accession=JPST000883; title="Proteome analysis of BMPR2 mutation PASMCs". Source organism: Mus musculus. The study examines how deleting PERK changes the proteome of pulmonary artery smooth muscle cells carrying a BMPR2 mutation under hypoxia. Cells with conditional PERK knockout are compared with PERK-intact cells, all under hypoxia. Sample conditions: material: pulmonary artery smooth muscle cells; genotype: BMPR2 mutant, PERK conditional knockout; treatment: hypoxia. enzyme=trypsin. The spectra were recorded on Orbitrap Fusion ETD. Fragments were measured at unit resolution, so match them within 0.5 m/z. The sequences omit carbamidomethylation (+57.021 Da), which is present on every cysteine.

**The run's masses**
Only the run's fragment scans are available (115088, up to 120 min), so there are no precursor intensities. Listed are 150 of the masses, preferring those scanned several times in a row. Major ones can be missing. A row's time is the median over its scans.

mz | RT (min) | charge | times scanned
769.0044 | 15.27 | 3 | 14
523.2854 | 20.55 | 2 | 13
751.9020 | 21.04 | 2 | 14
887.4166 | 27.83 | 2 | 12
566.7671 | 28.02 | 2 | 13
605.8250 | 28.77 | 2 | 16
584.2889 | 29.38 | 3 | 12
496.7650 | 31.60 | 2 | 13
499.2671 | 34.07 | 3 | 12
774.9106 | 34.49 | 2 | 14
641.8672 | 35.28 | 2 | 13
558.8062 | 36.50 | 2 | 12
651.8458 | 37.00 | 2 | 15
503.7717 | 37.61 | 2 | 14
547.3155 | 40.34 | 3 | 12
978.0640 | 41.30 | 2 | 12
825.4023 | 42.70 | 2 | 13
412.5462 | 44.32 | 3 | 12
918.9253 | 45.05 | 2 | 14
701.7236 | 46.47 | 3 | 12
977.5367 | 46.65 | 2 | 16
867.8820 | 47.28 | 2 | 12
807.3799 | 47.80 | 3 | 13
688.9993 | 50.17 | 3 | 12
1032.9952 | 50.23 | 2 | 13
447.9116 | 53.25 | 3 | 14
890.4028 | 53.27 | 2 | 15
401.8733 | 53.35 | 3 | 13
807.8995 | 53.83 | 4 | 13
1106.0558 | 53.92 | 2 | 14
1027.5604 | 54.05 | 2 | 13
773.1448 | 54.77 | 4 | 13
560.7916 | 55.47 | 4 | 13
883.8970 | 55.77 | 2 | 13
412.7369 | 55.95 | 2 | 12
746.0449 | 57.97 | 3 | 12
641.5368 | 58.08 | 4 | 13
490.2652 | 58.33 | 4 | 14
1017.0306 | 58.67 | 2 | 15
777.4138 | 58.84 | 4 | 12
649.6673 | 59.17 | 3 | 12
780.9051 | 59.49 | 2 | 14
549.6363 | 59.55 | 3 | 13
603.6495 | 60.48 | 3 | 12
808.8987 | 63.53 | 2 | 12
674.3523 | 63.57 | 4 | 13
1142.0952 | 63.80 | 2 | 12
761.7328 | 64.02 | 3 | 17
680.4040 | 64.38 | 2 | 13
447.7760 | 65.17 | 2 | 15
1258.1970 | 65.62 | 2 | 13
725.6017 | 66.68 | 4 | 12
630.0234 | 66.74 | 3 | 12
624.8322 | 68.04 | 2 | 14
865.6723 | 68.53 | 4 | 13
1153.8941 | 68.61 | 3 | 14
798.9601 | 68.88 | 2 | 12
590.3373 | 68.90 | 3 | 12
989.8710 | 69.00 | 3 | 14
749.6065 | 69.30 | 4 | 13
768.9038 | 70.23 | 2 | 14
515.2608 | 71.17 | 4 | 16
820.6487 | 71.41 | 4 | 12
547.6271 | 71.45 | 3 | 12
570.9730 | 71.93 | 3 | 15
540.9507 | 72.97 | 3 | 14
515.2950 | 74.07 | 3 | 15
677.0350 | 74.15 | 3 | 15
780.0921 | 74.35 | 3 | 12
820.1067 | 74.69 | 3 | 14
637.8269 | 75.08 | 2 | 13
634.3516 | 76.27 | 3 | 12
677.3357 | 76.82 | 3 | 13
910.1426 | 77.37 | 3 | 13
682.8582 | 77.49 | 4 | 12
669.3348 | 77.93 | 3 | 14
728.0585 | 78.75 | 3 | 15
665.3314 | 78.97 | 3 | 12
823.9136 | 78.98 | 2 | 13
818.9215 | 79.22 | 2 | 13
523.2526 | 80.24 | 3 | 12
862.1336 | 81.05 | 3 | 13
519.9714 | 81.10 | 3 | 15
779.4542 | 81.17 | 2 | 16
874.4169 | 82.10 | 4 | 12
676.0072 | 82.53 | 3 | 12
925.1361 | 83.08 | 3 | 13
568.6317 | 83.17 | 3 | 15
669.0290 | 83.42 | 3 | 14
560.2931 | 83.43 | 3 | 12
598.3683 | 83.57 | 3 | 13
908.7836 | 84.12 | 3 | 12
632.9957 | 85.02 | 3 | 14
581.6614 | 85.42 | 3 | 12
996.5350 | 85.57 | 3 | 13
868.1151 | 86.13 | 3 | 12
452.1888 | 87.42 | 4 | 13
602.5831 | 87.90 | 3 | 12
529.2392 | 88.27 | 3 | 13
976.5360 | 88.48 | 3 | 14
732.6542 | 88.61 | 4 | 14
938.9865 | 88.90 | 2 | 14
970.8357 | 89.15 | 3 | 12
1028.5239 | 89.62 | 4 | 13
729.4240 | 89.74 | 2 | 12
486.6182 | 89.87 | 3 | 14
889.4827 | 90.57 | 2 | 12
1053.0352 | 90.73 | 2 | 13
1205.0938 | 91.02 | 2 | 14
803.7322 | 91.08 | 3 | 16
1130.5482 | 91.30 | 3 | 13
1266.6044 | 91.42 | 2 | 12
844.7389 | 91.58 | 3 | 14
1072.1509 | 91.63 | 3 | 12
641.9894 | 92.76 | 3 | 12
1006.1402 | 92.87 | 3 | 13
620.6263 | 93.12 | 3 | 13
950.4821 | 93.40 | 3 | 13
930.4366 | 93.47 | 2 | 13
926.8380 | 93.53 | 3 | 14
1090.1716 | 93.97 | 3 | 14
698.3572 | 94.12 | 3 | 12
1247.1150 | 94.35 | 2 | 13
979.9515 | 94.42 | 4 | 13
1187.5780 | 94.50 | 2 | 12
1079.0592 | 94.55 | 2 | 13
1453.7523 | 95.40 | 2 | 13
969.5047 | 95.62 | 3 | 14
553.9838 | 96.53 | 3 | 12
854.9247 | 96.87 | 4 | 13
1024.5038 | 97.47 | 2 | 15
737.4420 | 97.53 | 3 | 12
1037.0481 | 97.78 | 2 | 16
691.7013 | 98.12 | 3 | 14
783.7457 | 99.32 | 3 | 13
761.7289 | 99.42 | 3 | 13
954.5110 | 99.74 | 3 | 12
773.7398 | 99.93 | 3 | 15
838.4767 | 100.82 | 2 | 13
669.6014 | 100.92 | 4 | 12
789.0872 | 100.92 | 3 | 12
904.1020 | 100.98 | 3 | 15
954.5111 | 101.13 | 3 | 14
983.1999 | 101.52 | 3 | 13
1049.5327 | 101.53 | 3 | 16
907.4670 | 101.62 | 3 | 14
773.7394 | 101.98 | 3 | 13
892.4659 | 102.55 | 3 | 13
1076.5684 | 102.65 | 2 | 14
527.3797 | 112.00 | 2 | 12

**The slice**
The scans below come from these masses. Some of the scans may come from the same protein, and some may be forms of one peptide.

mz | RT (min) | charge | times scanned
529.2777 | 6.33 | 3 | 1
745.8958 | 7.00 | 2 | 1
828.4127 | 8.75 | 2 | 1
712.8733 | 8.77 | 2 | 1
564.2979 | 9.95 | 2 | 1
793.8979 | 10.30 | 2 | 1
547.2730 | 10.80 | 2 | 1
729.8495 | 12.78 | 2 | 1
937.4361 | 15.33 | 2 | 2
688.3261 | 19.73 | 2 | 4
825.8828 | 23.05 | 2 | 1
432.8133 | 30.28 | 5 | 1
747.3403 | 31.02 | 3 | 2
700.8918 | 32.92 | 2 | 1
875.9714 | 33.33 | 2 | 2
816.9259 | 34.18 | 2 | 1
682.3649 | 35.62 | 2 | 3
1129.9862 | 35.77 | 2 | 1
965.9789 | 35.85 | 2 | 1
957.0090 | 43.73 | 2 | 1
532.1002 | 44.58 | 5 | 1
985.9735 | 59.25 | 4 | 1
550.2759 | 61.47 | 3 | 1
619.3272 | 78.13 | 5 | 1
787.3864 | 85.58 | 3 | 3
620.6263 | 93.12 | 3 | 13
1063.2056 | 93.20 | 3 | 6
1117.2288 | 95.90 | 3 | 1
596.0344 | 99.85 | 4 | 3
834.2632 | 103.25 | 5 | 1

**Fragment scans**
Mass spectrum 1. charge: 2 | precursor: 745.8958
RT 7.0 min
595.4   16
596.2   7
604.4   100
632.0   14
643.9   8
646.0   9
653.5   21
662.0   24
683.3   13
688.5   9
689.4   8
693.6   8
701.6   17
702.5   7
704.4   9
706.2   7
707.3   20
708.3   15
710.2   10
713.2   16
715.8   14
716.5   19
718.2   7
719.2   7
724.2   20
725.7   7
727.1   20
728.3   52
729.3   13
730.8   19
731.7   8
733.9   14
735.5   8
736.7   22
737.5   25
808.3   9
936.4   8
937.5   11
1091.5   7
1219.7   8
Peptide candidates:
* APDNRETLGHKPR [0.99]
Peaks accounted for: 604.4 y10^2 | 662.0 y11^2 | 683.3 b6 | 707.3 y6 | 736.7 precursor-H2O^2 | 808.3 y7 | 936.4 b9-H2O | 937.5 y8 | 1091.5 b10 | 1219.7 b11

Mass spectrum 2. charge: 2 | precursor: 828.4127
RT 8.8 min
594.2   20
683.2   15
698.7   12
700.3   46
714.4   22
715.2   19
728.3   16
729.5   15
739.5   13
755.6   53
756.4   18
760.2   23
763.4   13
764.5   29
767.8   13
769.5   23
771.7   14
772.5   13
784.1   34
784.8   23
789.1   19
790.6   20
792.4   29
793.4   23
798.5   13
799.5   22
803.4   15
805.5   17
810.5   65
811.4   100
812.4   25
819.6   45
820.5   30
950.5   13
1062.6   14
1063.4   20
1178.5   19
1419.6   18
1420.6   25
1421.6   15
Peptide candidates:
* HVNKDLGNMEENKK [0.90]
Peaks accounted for: 594.2 b5 | 755.6 b13^2 | 760.2 y13^2 or y6-H2O | 764.5 b7 | 819.6 precursor-H2O^2 | 1062.6 y9 | 1419.6 y12

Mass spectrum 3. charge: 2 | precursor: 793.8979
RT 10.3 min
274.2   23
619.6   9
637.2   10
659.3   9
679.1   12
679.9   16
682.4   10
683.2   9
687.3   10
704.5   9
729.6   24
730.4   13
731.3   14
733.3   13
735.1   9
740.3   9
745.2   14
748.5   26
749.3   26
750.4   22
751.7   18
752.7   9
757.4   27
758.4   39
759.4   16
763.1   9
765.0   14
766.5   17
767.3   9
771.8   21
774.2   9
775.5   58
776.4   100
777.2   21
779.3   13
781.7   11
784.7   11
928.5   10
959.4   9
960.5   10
Peptide candidates:
* KYAAGHTVHLSSCR [0.60]
* none of these [0.40]
Peaks accounted for: 274.2 b2-H2O | 959.4 y8

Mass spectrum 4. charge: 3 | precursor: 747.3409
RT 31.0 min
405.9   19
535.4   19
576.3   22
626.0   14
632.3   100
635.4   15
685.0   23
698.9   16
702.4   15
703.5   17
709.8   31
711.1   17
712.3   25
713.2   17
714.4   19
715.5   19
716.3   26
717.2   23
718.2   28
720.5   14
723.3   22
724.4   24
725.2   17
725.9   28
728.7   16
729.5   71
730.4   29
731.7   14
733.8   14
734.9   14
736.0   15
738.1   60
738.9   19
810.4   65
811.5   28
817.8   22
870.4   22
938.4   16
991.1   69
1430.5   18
Peptide candidates:
* IKEEY(ph)EVAEMGAPHGSASVR [0.85]
* none of these [0.15]
Peaks accounted for: 405.9 y8^2 | 535.4 y11^2 | 576.3 y6 | 635.4 y13^2 | 685.0 y14^2 | 709.8 y19^3 | 810.4 y8 | 811.5 y8 13C | 938.4 y10 | 991.1 y18-H2O^2 | 1430.5 b12

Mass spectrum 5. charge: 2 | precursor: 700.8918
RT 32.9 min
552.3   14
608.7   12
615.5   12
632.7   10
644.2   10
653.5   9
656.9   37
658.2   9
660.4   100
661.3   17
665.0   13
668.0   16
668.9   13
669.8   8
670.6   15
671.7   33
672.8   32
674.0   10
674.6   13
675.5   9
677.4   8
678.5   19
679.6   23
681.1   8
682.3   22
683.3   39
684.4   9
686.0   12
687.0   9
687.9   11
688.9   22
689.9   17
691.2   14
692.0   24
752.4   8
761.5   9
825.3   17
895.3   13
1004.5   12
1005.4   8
Peptide candidates:
* ALLVTDQDEKLR [0.90]
Peaks accounted for: 552.3 y9^2 | 660.4 y5 | 661.3 y5 13C | 692.0 precursor-H2O^2 | 1004.5 y8 | 1005.4 y8 13C

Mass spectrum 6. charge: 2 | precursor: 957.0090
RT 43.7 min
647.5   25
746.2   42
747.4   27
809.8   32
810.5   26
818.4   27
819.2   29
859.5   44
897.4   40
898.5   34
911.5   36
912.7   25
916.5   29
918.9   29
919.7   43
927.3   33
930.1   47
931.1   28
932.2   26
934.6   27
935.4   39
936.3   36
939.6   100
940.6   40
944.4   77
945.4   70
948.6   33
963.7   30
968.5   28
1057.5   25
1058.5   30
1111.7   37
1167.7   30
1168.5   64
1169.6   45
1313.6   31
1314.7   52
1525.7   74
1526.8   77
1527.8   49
Peptide candidates:
* KMQPDQQVVINCAIIR [0.90]
Peaks accounted for: 746.2 y6 | 818.4 y14-H2O^2 | 859.5 y7 | 1057.5 y9 | 1167.7 b10 | 1313.6 y11 | 1525.7 y13 | 1526.8 y13 13C

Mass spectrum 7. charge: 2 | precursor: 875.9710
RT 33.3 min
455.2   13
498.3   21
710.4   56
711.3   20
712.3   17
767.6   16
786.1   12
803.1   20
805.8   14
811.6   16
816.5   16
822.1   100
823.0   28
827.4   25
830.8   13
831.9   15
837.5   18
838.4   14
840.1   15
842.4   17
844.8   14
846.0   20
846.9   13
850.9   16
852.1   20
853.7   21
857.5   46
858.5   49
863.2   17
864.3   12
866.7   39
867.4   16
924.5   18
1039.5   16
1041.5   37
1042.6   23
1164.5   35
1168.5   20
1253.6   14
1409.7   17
Peptide candidates:
* GGKVLQEDTLPDLHTK [0.99]
Peaks accounted for: 455.2 b5 | 498.3 y4 | 710.4 y6 | 711.3 y6 13C | 712.3 b7 | 827.4 b8 | 866.7 precursor-H2O^2 | 924.5 y8 | 1039.5 y9 | 1041.5 b10 | 1042.6 b10 13C | 1168.5 y10 | 1253.6 b12 | 1409.7 y12

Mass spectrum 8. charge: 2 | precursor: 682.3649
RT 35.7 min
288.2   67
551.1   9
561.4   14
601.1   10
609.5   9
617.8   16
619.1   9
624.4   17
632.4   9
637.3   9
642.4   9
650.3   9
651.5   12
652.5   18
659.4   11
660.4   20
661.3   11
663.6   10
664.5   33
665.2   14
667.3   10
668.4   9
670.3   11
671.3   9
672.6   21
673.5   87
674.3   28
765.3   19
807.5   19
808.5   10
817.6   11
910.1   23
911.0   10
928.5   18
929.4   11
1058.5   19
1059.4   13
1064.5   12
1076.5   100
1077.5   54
Peptide candidates: no peptide assigned

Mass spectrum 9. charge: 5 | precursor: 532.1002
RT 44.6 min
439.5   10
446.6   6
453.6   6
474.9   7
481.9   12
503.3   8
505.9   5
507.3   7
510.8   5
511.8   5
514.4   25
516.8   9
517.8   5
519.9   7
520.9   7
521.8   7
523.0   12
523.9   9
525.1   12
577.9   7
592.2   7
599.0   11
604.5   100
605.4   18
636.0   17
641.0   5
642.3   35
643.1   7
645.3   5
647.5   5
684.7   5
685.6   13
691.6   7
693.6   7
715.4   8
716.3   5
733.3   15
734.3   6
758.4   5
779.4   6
Peptide candidates:
* VFKQPSKPEIVNKAPFLETDQLK [0.90]
Peaks accounted for: 503.3 y4 or b4 | 604.5 y5 or b16^3 | 642.3 b17^3 | 715.4 y6-H2O | 733.3 y6 | 734.3 y6 13C

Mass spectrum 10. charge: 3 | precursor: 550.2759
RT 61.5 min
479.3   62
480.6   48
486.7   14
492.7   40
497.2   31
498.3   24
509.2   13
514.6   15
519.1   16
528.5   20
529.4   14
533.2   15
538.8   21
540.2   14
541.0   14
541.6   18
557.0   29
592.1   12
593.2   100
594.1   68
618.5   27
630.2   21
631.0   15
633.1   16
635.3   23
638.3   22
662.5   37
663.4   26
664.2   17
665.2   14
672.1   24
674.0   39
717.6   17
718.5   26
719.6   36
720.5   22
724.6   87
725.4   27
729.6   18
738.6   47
Peptide candidates:
* (ac)-MESFTNDRLQLPR [0.98]
Peaks accounted for: 492.7 y12^3 | 557.0 y9^2 | 638.3 b5 | 674.0 y11^2 | 738.6 y12^2

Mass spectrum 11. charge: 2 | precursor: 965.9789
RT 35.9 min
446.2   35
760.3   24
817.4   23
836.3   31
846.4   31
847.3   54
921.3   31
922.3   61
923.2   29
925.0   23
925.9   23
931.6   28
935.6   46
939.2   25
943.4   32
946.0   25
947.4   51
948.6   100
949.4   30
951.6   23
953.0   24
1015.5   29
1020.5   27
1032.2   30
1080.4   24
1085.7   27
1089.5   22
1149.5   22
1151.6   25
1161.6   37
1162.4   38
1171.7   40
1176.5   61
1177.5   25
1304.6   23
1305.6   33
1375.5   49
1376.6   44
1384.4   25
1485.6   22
Peptide candidates:
* ANLEKAQSELSGAADEAAR [0.90]
Peaks accounted for: 446.2 y4 | 760.3 y8 | 817.4 y16^2 | 847.3 y9 | 943.4 y10-NH3 or a9 | 1089.5 y11 | 1171.7 b11 | 1176.5 y12 | 1177.5 y12 13C | 1304.6 y13 | 1375.5 y14 | 1376.6 y14 13C | 1485.6 b15

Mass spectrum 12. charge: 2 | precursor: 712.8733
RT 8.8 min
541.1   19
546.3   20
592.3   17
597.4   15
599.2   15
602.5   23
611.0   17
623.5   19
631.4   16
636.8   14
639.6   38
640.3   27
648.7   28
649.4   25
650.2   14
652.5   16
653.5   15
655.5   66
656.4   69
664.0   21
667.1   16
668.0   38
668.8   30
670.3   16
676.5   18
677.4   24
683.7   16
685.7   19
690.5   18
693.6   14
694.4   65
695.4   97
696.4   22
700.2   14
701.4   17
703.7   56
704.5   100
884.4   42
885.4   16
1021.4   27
Peptide candidates:
* LRNHAYEHSLGK [0.98]
Peaks accounted for: 541.1 y5 | 592.3 b5 | 656.4 y11^2 | 670.3 y6 | 703.7 precursor-H2O^2 | 884.4 b7 | 885.4 b7 13C | 1021.4 b8

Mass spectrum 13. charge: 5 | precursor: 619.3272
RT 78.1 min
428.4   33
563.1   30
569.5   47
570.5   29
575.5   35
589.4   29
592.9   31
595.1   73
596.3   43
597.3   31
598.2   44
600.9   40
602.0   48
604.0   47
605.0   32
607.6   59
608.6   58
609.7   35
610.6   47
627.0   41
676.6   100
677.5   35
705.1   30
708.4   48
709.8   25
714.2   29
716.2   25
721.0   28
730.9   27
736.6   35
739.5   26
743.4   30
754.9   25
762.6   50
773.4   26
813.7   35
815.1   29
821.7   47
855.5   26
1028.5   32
Peptide candidates:
* NIILEEGKEILVGDVGQTVDDPYTTFVK [0.90]
Peaks accounted for: 595.1 y5 | 627.0 b11^2 | 676.6 b12^2 | 705.1 b13^2 | 762.6 b14^2 | 855.5 y7

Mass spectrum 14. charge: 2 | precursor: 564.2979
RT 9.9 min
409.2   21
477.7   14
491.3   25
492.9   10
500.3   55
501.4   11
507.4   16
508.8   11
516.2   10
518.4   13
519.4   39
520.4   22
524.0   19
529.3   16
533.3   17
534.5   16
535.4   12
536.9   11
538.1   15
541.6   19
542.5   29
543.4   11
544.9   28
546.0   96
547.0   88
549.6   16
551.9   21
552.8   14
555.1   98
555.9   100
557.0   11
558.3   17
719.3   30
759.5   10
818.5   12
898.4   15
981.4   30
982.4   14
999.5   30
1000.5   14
Peptide candidates:
* KTSMRDVYK [0.99]
Peaks accounted for: 409.2 y3 | 491.3 b8^2 or y8-H2O^2 | 500.3 y8^2 | 555.1 precursor-H2O^2 | 719.3 b6 | 818.5 b7 | 898.4 y7 | 981.4 b8 | 982.4 b8 13C | 999.5 y8 | 1000.5 y8 13C

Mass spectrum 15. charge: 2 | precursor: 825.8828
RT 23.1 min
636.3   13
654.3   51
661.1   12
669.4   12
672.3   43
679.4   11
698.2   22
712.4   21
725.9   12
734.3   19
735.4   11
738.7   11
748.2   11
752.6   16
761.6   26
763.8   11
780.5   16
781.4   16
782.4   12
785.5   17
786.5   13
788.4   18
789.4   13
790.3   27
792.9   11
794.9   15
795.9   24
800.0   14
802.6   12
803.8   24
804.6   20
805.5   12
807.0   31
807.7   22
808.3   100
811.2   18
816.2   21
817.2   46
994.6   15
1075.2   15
Peptide candidates:
* EALNSCNKMEIEGR [0.90]
Peaks accounted for: 734.3 y6 | 735.4 y6 13C | 817.2 precursor-H2O^2

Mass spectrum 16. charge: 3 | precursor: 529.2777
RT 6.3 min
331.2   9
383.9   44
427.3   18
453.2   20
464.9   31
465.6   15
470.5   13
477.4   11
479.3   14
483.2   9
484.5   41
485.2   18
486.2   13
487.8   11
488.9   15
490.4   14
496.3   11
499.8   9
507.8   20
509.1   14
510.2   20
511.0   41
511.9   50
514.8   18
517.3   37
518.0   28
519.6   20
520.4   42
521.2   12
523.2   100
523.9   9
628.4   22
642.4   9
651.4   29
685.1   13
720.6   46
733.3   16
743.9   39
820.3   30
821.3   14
Peptide candidates:
* VGKKSEHSSEGELAK [0.99]
Peaks accounted for: 331.2 y3 | 383.9 b7^2 | 427.3 b8^2 | 477.4 y13^3 | 479.3 y9^2 | 483.2 b5-NH3 | 517.3 y5 | 523.2 precursor-H2O^3 | 628.4 b12^2 | 651.4 y12^2 | 685.1 b13^2 | 720.6 b14^2 | 733.3 y7 | 743.9 y14^2 | 820.3 y8 | 821.3 y8 13C

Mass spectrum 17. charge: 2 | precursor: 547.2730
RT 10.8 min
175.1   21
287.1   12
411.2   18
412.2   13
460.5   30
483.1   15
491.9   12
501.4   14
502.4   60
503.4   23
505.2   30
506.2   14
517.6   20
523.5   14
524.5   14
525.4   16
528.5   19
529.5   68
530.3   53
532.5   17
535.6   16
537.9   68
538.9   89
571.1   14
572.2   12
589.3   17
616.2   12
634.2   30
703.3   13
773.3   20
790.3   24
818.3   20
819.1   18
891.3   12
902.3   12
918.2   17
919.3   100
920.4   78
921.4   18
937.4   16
Peptide candidates:
* GVFRENSER [0.99]
Peaks accounted for: 175.1 y1 | 287.1 y2-NH3 or b3-NH3 | 505.2 y4 | 537.9 precursor-H2O^2 | 589.3 b5 | 616.2 y5-H2O | 634.2 y5 | 703.3 b6 | 773.3 b7-NH3 or y6-NH3 | 790.3 y6 or b7 | 902.3 b8-NH3 | 919.3 b8 | 937.4 y7

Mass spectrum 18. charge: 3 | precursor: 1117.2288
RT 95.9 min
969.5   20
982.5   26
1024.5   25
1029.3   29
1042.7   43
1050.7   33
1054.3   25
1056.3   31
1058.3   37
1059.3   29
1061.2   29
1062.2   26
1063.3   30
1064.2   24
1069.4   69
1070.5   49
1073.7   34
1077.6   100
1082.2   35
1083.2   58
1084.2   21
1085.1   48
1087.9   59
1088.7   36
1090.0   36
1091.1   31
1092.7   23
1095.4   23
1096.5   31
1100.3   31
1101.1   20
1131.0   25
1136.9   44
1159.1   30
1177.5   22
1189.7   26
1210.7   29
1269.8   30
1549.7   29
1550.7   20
Peptide candidates:
* SSQPEALVSLTNNAVAFAPLQ(deam)TLTDEEIMMK [0.20]
* SSQPEALVSLTNNAVAFAPLQTLTDEEIMMK selected as M+1 [0.05]
* none of these [0.75]
Deamidation and a 13C precursor both add about 1 Da.
Fragments explained for the first candidate: 969.5 y17^2 | 1177.5 b23^2 | 1210.7 y10 | 1269.8 y23^2 | 1549.7 y13 | 1550.7 y13 13C

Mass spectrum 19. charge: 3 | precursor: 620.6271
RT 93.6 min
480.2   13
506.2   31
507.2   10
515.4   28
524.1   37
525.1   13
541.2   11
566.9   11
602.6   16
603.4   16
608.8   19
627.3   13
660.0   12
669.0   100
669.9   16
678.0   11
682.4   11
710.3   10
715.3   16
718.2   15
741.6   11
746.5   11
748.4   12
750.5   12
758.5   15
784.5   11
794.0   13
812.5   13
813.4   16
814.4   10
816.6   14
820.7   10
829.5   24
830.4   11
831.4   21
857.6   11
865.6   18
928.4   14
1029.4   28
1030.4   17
Peptide candidates:
* SDASYPPITDWFWFK [0.99]
Peaks accounted for: 480.2 y3 | 506.2 b5-H2O or y7-H2O^2 | 515.4 y7^2 or b10-H2O^2 | 524.1 b5 | 525.1 b5 13C | 627.3 y4 | 669.0 y10^2 | 718.2 b7 | 750.5 y11^2 | 794.0 y12^2 | 813.4 y5 | 814.4 y5 13C | 829.5 y13^2 | 831.4 b8 | 857.6 b14^2 | 928.4 y6 | 1029.4 y7 | 1030.4 y7 13C

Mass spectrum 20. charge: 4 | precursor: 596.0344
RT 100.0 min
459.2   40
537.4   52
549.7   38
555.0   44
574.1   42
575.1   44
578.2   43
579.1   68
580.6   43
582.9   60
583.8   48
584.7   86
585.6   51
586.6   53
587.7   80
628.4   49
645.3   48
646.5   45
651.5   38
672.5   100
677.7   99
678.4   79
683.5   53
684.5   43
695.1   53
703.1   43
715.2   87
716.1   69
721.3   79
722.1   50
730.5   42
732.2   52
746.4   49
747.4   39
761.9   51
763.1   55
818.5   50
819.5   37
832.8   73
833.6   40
Peptide candidates:
* AENSRSTGGGLMEEMNAMLARR [0.60]
* none of these [0.40]
Peaks accounted for: 645.3 b6 | 746.4 b7 | 818.5 y15^2 | 832.8 b16^2

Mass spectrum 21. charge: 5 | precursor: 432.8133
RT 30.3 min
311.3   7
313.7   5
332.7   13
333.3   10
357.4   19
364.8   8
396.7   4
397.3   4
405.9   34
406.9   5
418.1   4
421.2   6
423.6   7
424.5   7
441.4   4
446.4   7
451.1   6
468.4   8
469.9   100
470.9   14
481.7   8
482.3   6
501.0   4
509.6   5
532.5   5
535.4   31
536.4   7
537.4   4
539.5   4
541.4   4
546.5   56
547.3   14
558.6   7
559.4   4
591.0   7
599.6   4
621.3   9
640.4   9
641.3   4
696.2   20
Peptide candidates:
* IKEEYEVAEMGAPHGSASVR [0.90]
Peaks accounted for: 332.7 b5^2 | 357.4 y11^3 or y7^2 | 405.9 y8^2 | 469.9 y10^2 | 481.7 b8^2 | 535.4 y11^2 | 546.5 b9^2 | 640.4 b11^2 or y18^3 | 696.2 y7-NH3

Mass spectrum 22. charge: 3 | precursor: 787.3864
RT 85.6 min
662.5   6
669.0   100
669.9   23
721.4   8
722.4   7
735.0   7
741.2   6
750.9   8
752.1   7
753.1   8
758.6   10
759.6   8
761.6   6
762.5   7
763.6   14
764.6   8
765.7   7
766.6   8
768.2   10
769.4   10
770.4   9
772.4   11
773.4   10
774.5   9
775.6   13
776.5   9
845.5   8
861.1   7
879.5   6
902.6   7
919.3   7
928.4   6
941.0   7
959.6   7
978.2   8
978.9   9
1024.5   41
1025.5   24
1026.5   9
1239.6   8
Compared with scan 19, the neutral mass is about 500.28 Da heavier. The peaks in common include scan 19's y6 and y10^2. Shifted by that mass: that scan's b5 to 1024.5 (b9 here).
Peptide candidates:
* LVCKSDASYPPITDWFWFK [0.90]
Peaks accounted for: 669.0 y10^2 | 928.4 y6 | 941.0 b16^2 | 1024.5 b9 | 1025.5 b9 13C | 1239.6 y9

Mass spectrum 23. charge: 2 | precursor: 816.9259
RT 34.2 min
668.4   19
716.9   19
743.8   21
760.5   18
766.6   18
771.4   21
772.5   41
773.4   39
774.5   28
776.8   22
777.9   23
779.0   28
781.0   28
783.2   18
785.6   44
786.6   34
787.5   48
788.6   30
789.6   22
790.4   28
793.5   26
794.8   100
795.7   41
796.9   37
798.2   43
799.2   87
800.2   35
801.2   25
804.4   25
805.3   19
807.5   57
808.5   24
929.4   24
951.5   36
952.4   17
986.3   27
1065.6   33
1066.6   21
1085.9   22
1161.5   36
Peptide candidates:
* TVMVHGFTLGEKGEK [0.99]
Peaks accounted for: 716.9 y13^2 | 760.5 y7 | 766.6 y14^2 | 772.5 b7 | 1065.6 y10 | 1066.6 y10 13C

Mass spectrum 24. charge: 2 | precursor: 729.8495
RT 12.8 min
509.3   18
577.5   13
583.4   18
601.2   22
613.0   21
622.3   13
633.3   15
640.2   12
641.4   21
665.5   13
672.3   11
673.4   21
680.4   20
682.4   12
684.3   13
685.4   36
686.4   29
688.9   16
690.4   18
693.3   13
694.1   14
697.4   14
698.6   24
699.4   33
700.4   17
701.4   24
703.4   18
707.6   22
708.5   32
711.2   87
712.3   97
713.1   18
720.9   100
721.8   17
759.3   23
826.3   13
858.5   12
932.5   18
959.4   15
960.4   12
Peptide candidates:
* YAAGHTVHLSSCR [0.99]
Peaks accounted for: 509.3 y4 | 577.5 y10^2 | 601.2 b6 | 613.0 y11^2 | 622.3 y5 | 720.9 precursor-H2O^2 | 759.3 y6 | 858.5 y7 | 932.5 b9-H2O | 959.4 y8

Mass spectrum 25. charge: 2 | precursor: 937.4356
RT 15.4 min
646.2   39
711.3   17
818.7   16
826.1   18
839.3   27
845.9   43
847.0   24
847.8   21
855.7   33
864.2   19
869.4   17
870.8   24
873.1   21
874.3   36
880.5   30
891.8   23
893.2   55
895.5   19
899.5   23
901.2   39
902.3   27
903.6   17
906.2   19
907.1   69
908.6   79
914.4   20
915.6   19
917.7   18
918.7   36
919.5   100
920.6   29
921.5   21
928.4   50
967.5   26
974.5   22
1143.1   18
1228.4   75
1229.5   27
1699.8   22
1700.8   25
Peptide candidates:
* MREHVMSEIDNNKDR [0.60]
* none of these [0.40]
Peaks accounted for: 646.2 y5 | 874.3 y7 | 928.4 precursor-H2O^2 | 1228.4 b10 | 1229.5 b10 13C | 1699.8 b14 | 1700.8 b14 13C

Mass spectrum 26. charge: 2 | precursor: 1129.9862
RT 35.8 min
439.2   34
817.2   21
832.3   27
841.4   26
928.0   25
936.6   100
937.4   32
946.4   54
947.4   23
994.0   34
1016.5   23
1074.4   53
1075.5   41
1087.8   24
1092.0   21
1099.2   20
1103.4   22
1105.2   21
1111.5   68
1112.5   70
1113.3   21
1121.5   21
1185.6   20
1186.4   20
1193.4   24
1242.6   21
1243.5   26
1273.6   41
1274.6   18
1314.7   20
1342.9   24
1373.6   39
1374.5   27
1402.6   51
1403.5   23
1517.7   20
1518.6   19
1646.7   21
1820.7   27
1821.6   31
Peptide candidates:
* SGENPEQDEAQKNFMDTYR [0.90]
Peaks accounted for: 439.2 y3 | 832.3 y6 | 936.6 y15^2 | 946.4 y7 | 947.4 y7 13C | 1074.4 y8 | 1075.5 y8 13C | 1273.6 y10 | 1274.6 y10 13C | 1402.6 y11 | 1403.5 y11 13C | 1517.7 y12 | 1518.6 y12 13C | 1820.7 b16 | 1821.6 b16 13C

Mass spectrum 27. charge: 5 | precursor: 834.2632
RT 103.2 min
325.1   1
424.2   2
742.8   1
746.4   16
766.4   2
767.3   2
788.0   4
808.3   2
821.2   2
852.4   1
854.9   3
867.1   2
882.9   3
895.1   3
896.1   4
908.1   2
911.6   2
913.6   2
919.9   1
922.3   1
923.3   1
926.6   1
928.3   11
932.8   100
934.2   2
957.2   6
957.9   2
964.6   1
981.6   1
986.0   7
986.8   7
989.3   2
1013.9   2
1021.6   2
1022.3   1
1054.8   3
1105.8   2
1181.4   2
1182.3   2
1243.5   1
Peptide candidates:
* QVDVPTLTGAFGILASHVPTLQVLRPGLVVVHTEDGTTTK [0.90]
Peaks accounted for: 788.0 y22^3 | 911.6 b9 | 957.2 y27^3 | 1181.4 y22^2

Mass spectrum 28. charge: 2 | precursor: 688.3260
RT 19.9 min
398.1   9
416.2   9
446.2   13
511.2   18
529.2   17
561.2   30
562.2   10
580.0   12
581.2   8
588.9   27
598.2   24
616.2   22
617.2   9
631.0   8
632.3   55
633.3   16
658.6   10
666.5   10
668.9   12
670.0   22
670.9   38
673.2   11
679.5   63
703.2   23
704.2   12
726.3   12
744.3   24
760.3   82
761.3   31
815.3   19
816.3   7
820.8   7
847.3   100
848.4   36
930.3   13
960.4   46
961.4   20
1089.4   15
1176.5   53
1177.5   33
Relative to scan 11, the neutral mass is about 555.31 Da lighter. Recurring here: that scan's y4, y8, y9, y11 and y12. Shifted by that mass: that scan's b11 to 616.2 (b6 here), b15 to 930.3 (b10 here).
Peptide candidates:
* AQSELSGAADEAAR [0.99]
Peaks accounted for: 398.1 b4-H2O | 416.2 b4 | 446.2 y4 | 511.2 b5-H2O | 529.2 b5 | 561.2 y5 | 562.2 y5 13C | 588.9 y12^2 | 598.2 b6-H2O | 616.2 b6 | 617.2 b6 13C | 632.3 y6 | 633.3 y6 13C | 673.2 b7 | 679.5 precursor-H2O^2 | 703.2 y7 | 704.2 y7 13C | 726.3 b8-H2O | 744.3 b8 | 760.3 y8 | 761.3 y8 13C | 815.3 b9 | 816.3 b9 13C | 847.3 y9 | 848.4 y9 13C | 930.3 b10 | 960.4 y10 | 961.4 y10 13C | 1089.4 y11 | 1176.5 y12 | 1177.5 y12 13C

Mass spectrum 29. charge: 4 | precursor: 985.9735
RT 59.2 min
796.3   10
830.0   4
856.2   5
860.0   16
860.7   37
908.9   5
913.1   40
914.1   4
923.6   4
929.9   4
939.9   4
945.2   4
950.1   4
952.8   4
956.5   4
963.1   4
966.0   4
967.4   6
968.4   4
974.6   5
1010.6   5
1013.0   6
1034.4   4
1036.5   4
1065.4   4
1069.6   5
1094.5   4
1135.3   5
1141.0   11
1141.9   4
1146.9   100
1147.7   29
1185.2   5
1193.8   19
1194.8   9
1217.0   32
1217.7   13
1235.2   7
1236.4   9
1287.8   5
Peptide candidates:
* YEPIPFSASMNESTPTGITDHIAQGPEPNLEESPKR selected as M+1 [0.45]
* none of these [0.55]
Peaks accounted for: 796.3 y22^3 | 1069.6 y9 | 1094.5 y20^2 | 1146.9 y32^3 | 1193.8 y22^2 | 1217.0 y34^3 | 1287.8 y24^2

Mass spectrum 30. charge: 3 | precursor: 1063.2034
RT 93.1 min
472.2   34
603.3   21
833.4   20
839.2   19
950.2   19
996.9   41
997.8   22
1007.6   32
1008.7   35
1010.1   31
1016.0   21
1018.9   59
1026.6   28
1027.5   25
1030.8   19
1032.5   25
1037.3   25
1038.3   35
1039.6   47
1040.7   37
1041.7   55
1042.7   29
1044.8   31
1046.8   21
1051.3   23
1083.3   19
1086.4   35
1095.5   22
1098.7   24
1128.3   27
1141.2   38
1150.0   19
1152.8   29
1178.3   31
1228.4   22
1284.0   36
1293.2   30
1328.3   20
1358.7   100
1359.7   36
Peptide candidates:
* LAASEAATAISHQAIQILGGMGYVTEMPAER selected as M+1 [0.50]
* LAASEAATAISHQAIQ(deam)ILGGMGYVTEMPAER [0.15]
* LAASEAATAISHQ(deam)AIQILGGMGYVTEMPAER [0.10]
* none of these [0.25]
Fragments explained for the first candidate: 472.2 y4 or b5 | 603.3 y5 | 833.4 y7 | 839.2 b17^2 | 1032.5 y19^2 | 1046.8 b22^2 | 1095.5 y9 | 1128.3 b23^2 | 1152.8 y10 | 1228.4 b25^2

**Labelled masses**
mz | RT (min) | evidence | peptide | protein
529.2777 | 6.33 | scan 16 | VGKKSEHSSEGELAK | Bsg
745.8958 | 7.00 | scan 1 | APDNRETLGHKPR | Stt3b
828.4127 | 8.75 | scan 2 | HVNKDLGNMEENKK | Alcam
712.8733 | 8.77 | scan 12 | LRNHAYEHSLGK | Plin3
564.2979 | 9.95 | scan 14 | KTSMRDVYK | Gdi2
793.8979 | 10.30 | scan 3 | KYAAGHTVHLSSCR (uncertain) | Fbln2, if the peptide is right
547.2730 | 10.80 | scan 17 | GVFRENSER | Itga2
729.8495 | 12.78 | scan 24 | YAAGHTVHLSSCR | Fbln2
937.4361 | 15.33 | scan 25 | MREHVMSEIDNNKDR (uncertain) | Nucb2, if the peptide is right
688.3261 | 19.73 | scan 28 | AQSELSGAADEAAR | Atp5f1d
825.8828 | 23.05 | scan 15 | EALNSCNKMEIEGR | Ncl
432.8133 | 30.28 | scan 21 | IKEEYEVAEMGAPHGSASVR | Ifitm3
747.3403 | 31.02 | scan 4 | IKEEY(ph)EVAEMGAPHGSASVR | Ifitm3
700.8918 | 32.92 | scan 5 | ALLVTDQDEKLR | Usp8
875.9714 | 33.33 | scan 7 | GGKVLQEDTLPDLHTK | Bsg
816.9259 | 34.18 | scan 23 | TVMVHGFTLGEKGEK | Iars2
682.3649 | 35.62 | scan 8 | unassigned | -
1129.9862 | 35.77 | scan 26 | SGENPEQDEAQKNFMDTYR | Soat1
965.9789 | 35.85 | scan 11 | ANLEKAQSELSGAADEAAR | Atp5f1d
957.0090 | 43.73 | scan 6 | KMQPDQQVVINCAIIR | Vasp
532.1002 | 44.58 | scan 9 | VFKQPSKPEIVNKAPFLETDQLK | Alcam
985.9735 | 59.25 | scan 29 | YEPIPFSASMNESTPTGITDHIAQGPEPNLEESPKR selected as M+1 (only a guess) | Ociad1, if the peptide is right
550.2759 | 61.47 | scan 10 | (ac)-MESFTNDRLQLPR | Lnpep
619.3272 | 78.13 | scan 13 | NIILEEGKEILVGDVGQTVDDPYTTFVK | Cfl1
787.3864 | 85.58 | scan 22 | LVCKSDASYPPITDWFWFK | Bsg
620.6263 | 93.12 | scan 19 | SDASYPPITDWFWFK | Bsg
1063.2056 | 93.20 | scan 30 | LAASEAATAISHQAIQILGGMGYVTEMPAER selected as M+1 (uncertain) | Acads, if the peptide is right
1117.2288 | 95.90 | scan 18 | SSQPEALVSLTNNAVAFAPLQ(deam)TLTDEEIMMK (only a guess) | Acadsb, if the peptide is right
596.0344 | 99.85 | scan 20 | AENSRSTGGGLMEEMNAMLARR (uncertain) | Vasp, if the peptide is right
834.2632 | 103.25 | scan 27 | QVDVPTLTGAFGILASHVPTLQVLRPGLVVVHTEDGTTTK | Atp5f1d

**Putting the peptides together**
- Scans 2 and 9: 2 peptides of CD166 antigen (Alcam, Q61490). These scans cover residues 130-152 and 560-573 of its 583 residues.
- Scans 7, 16, 19 and 22: 4 peptides of Basigin (Bsg, P18572). These scans cover residues 174-189 and 225-258 of its 389 residues.
- Scans 11, 27 and 28: 3 peptides of ATP synthase F(1) complex subunit delta, mitochondrial (Atp5f1d, Q9D3D9). These scans cover residues 57-96 and 132-150 of its 168 residues.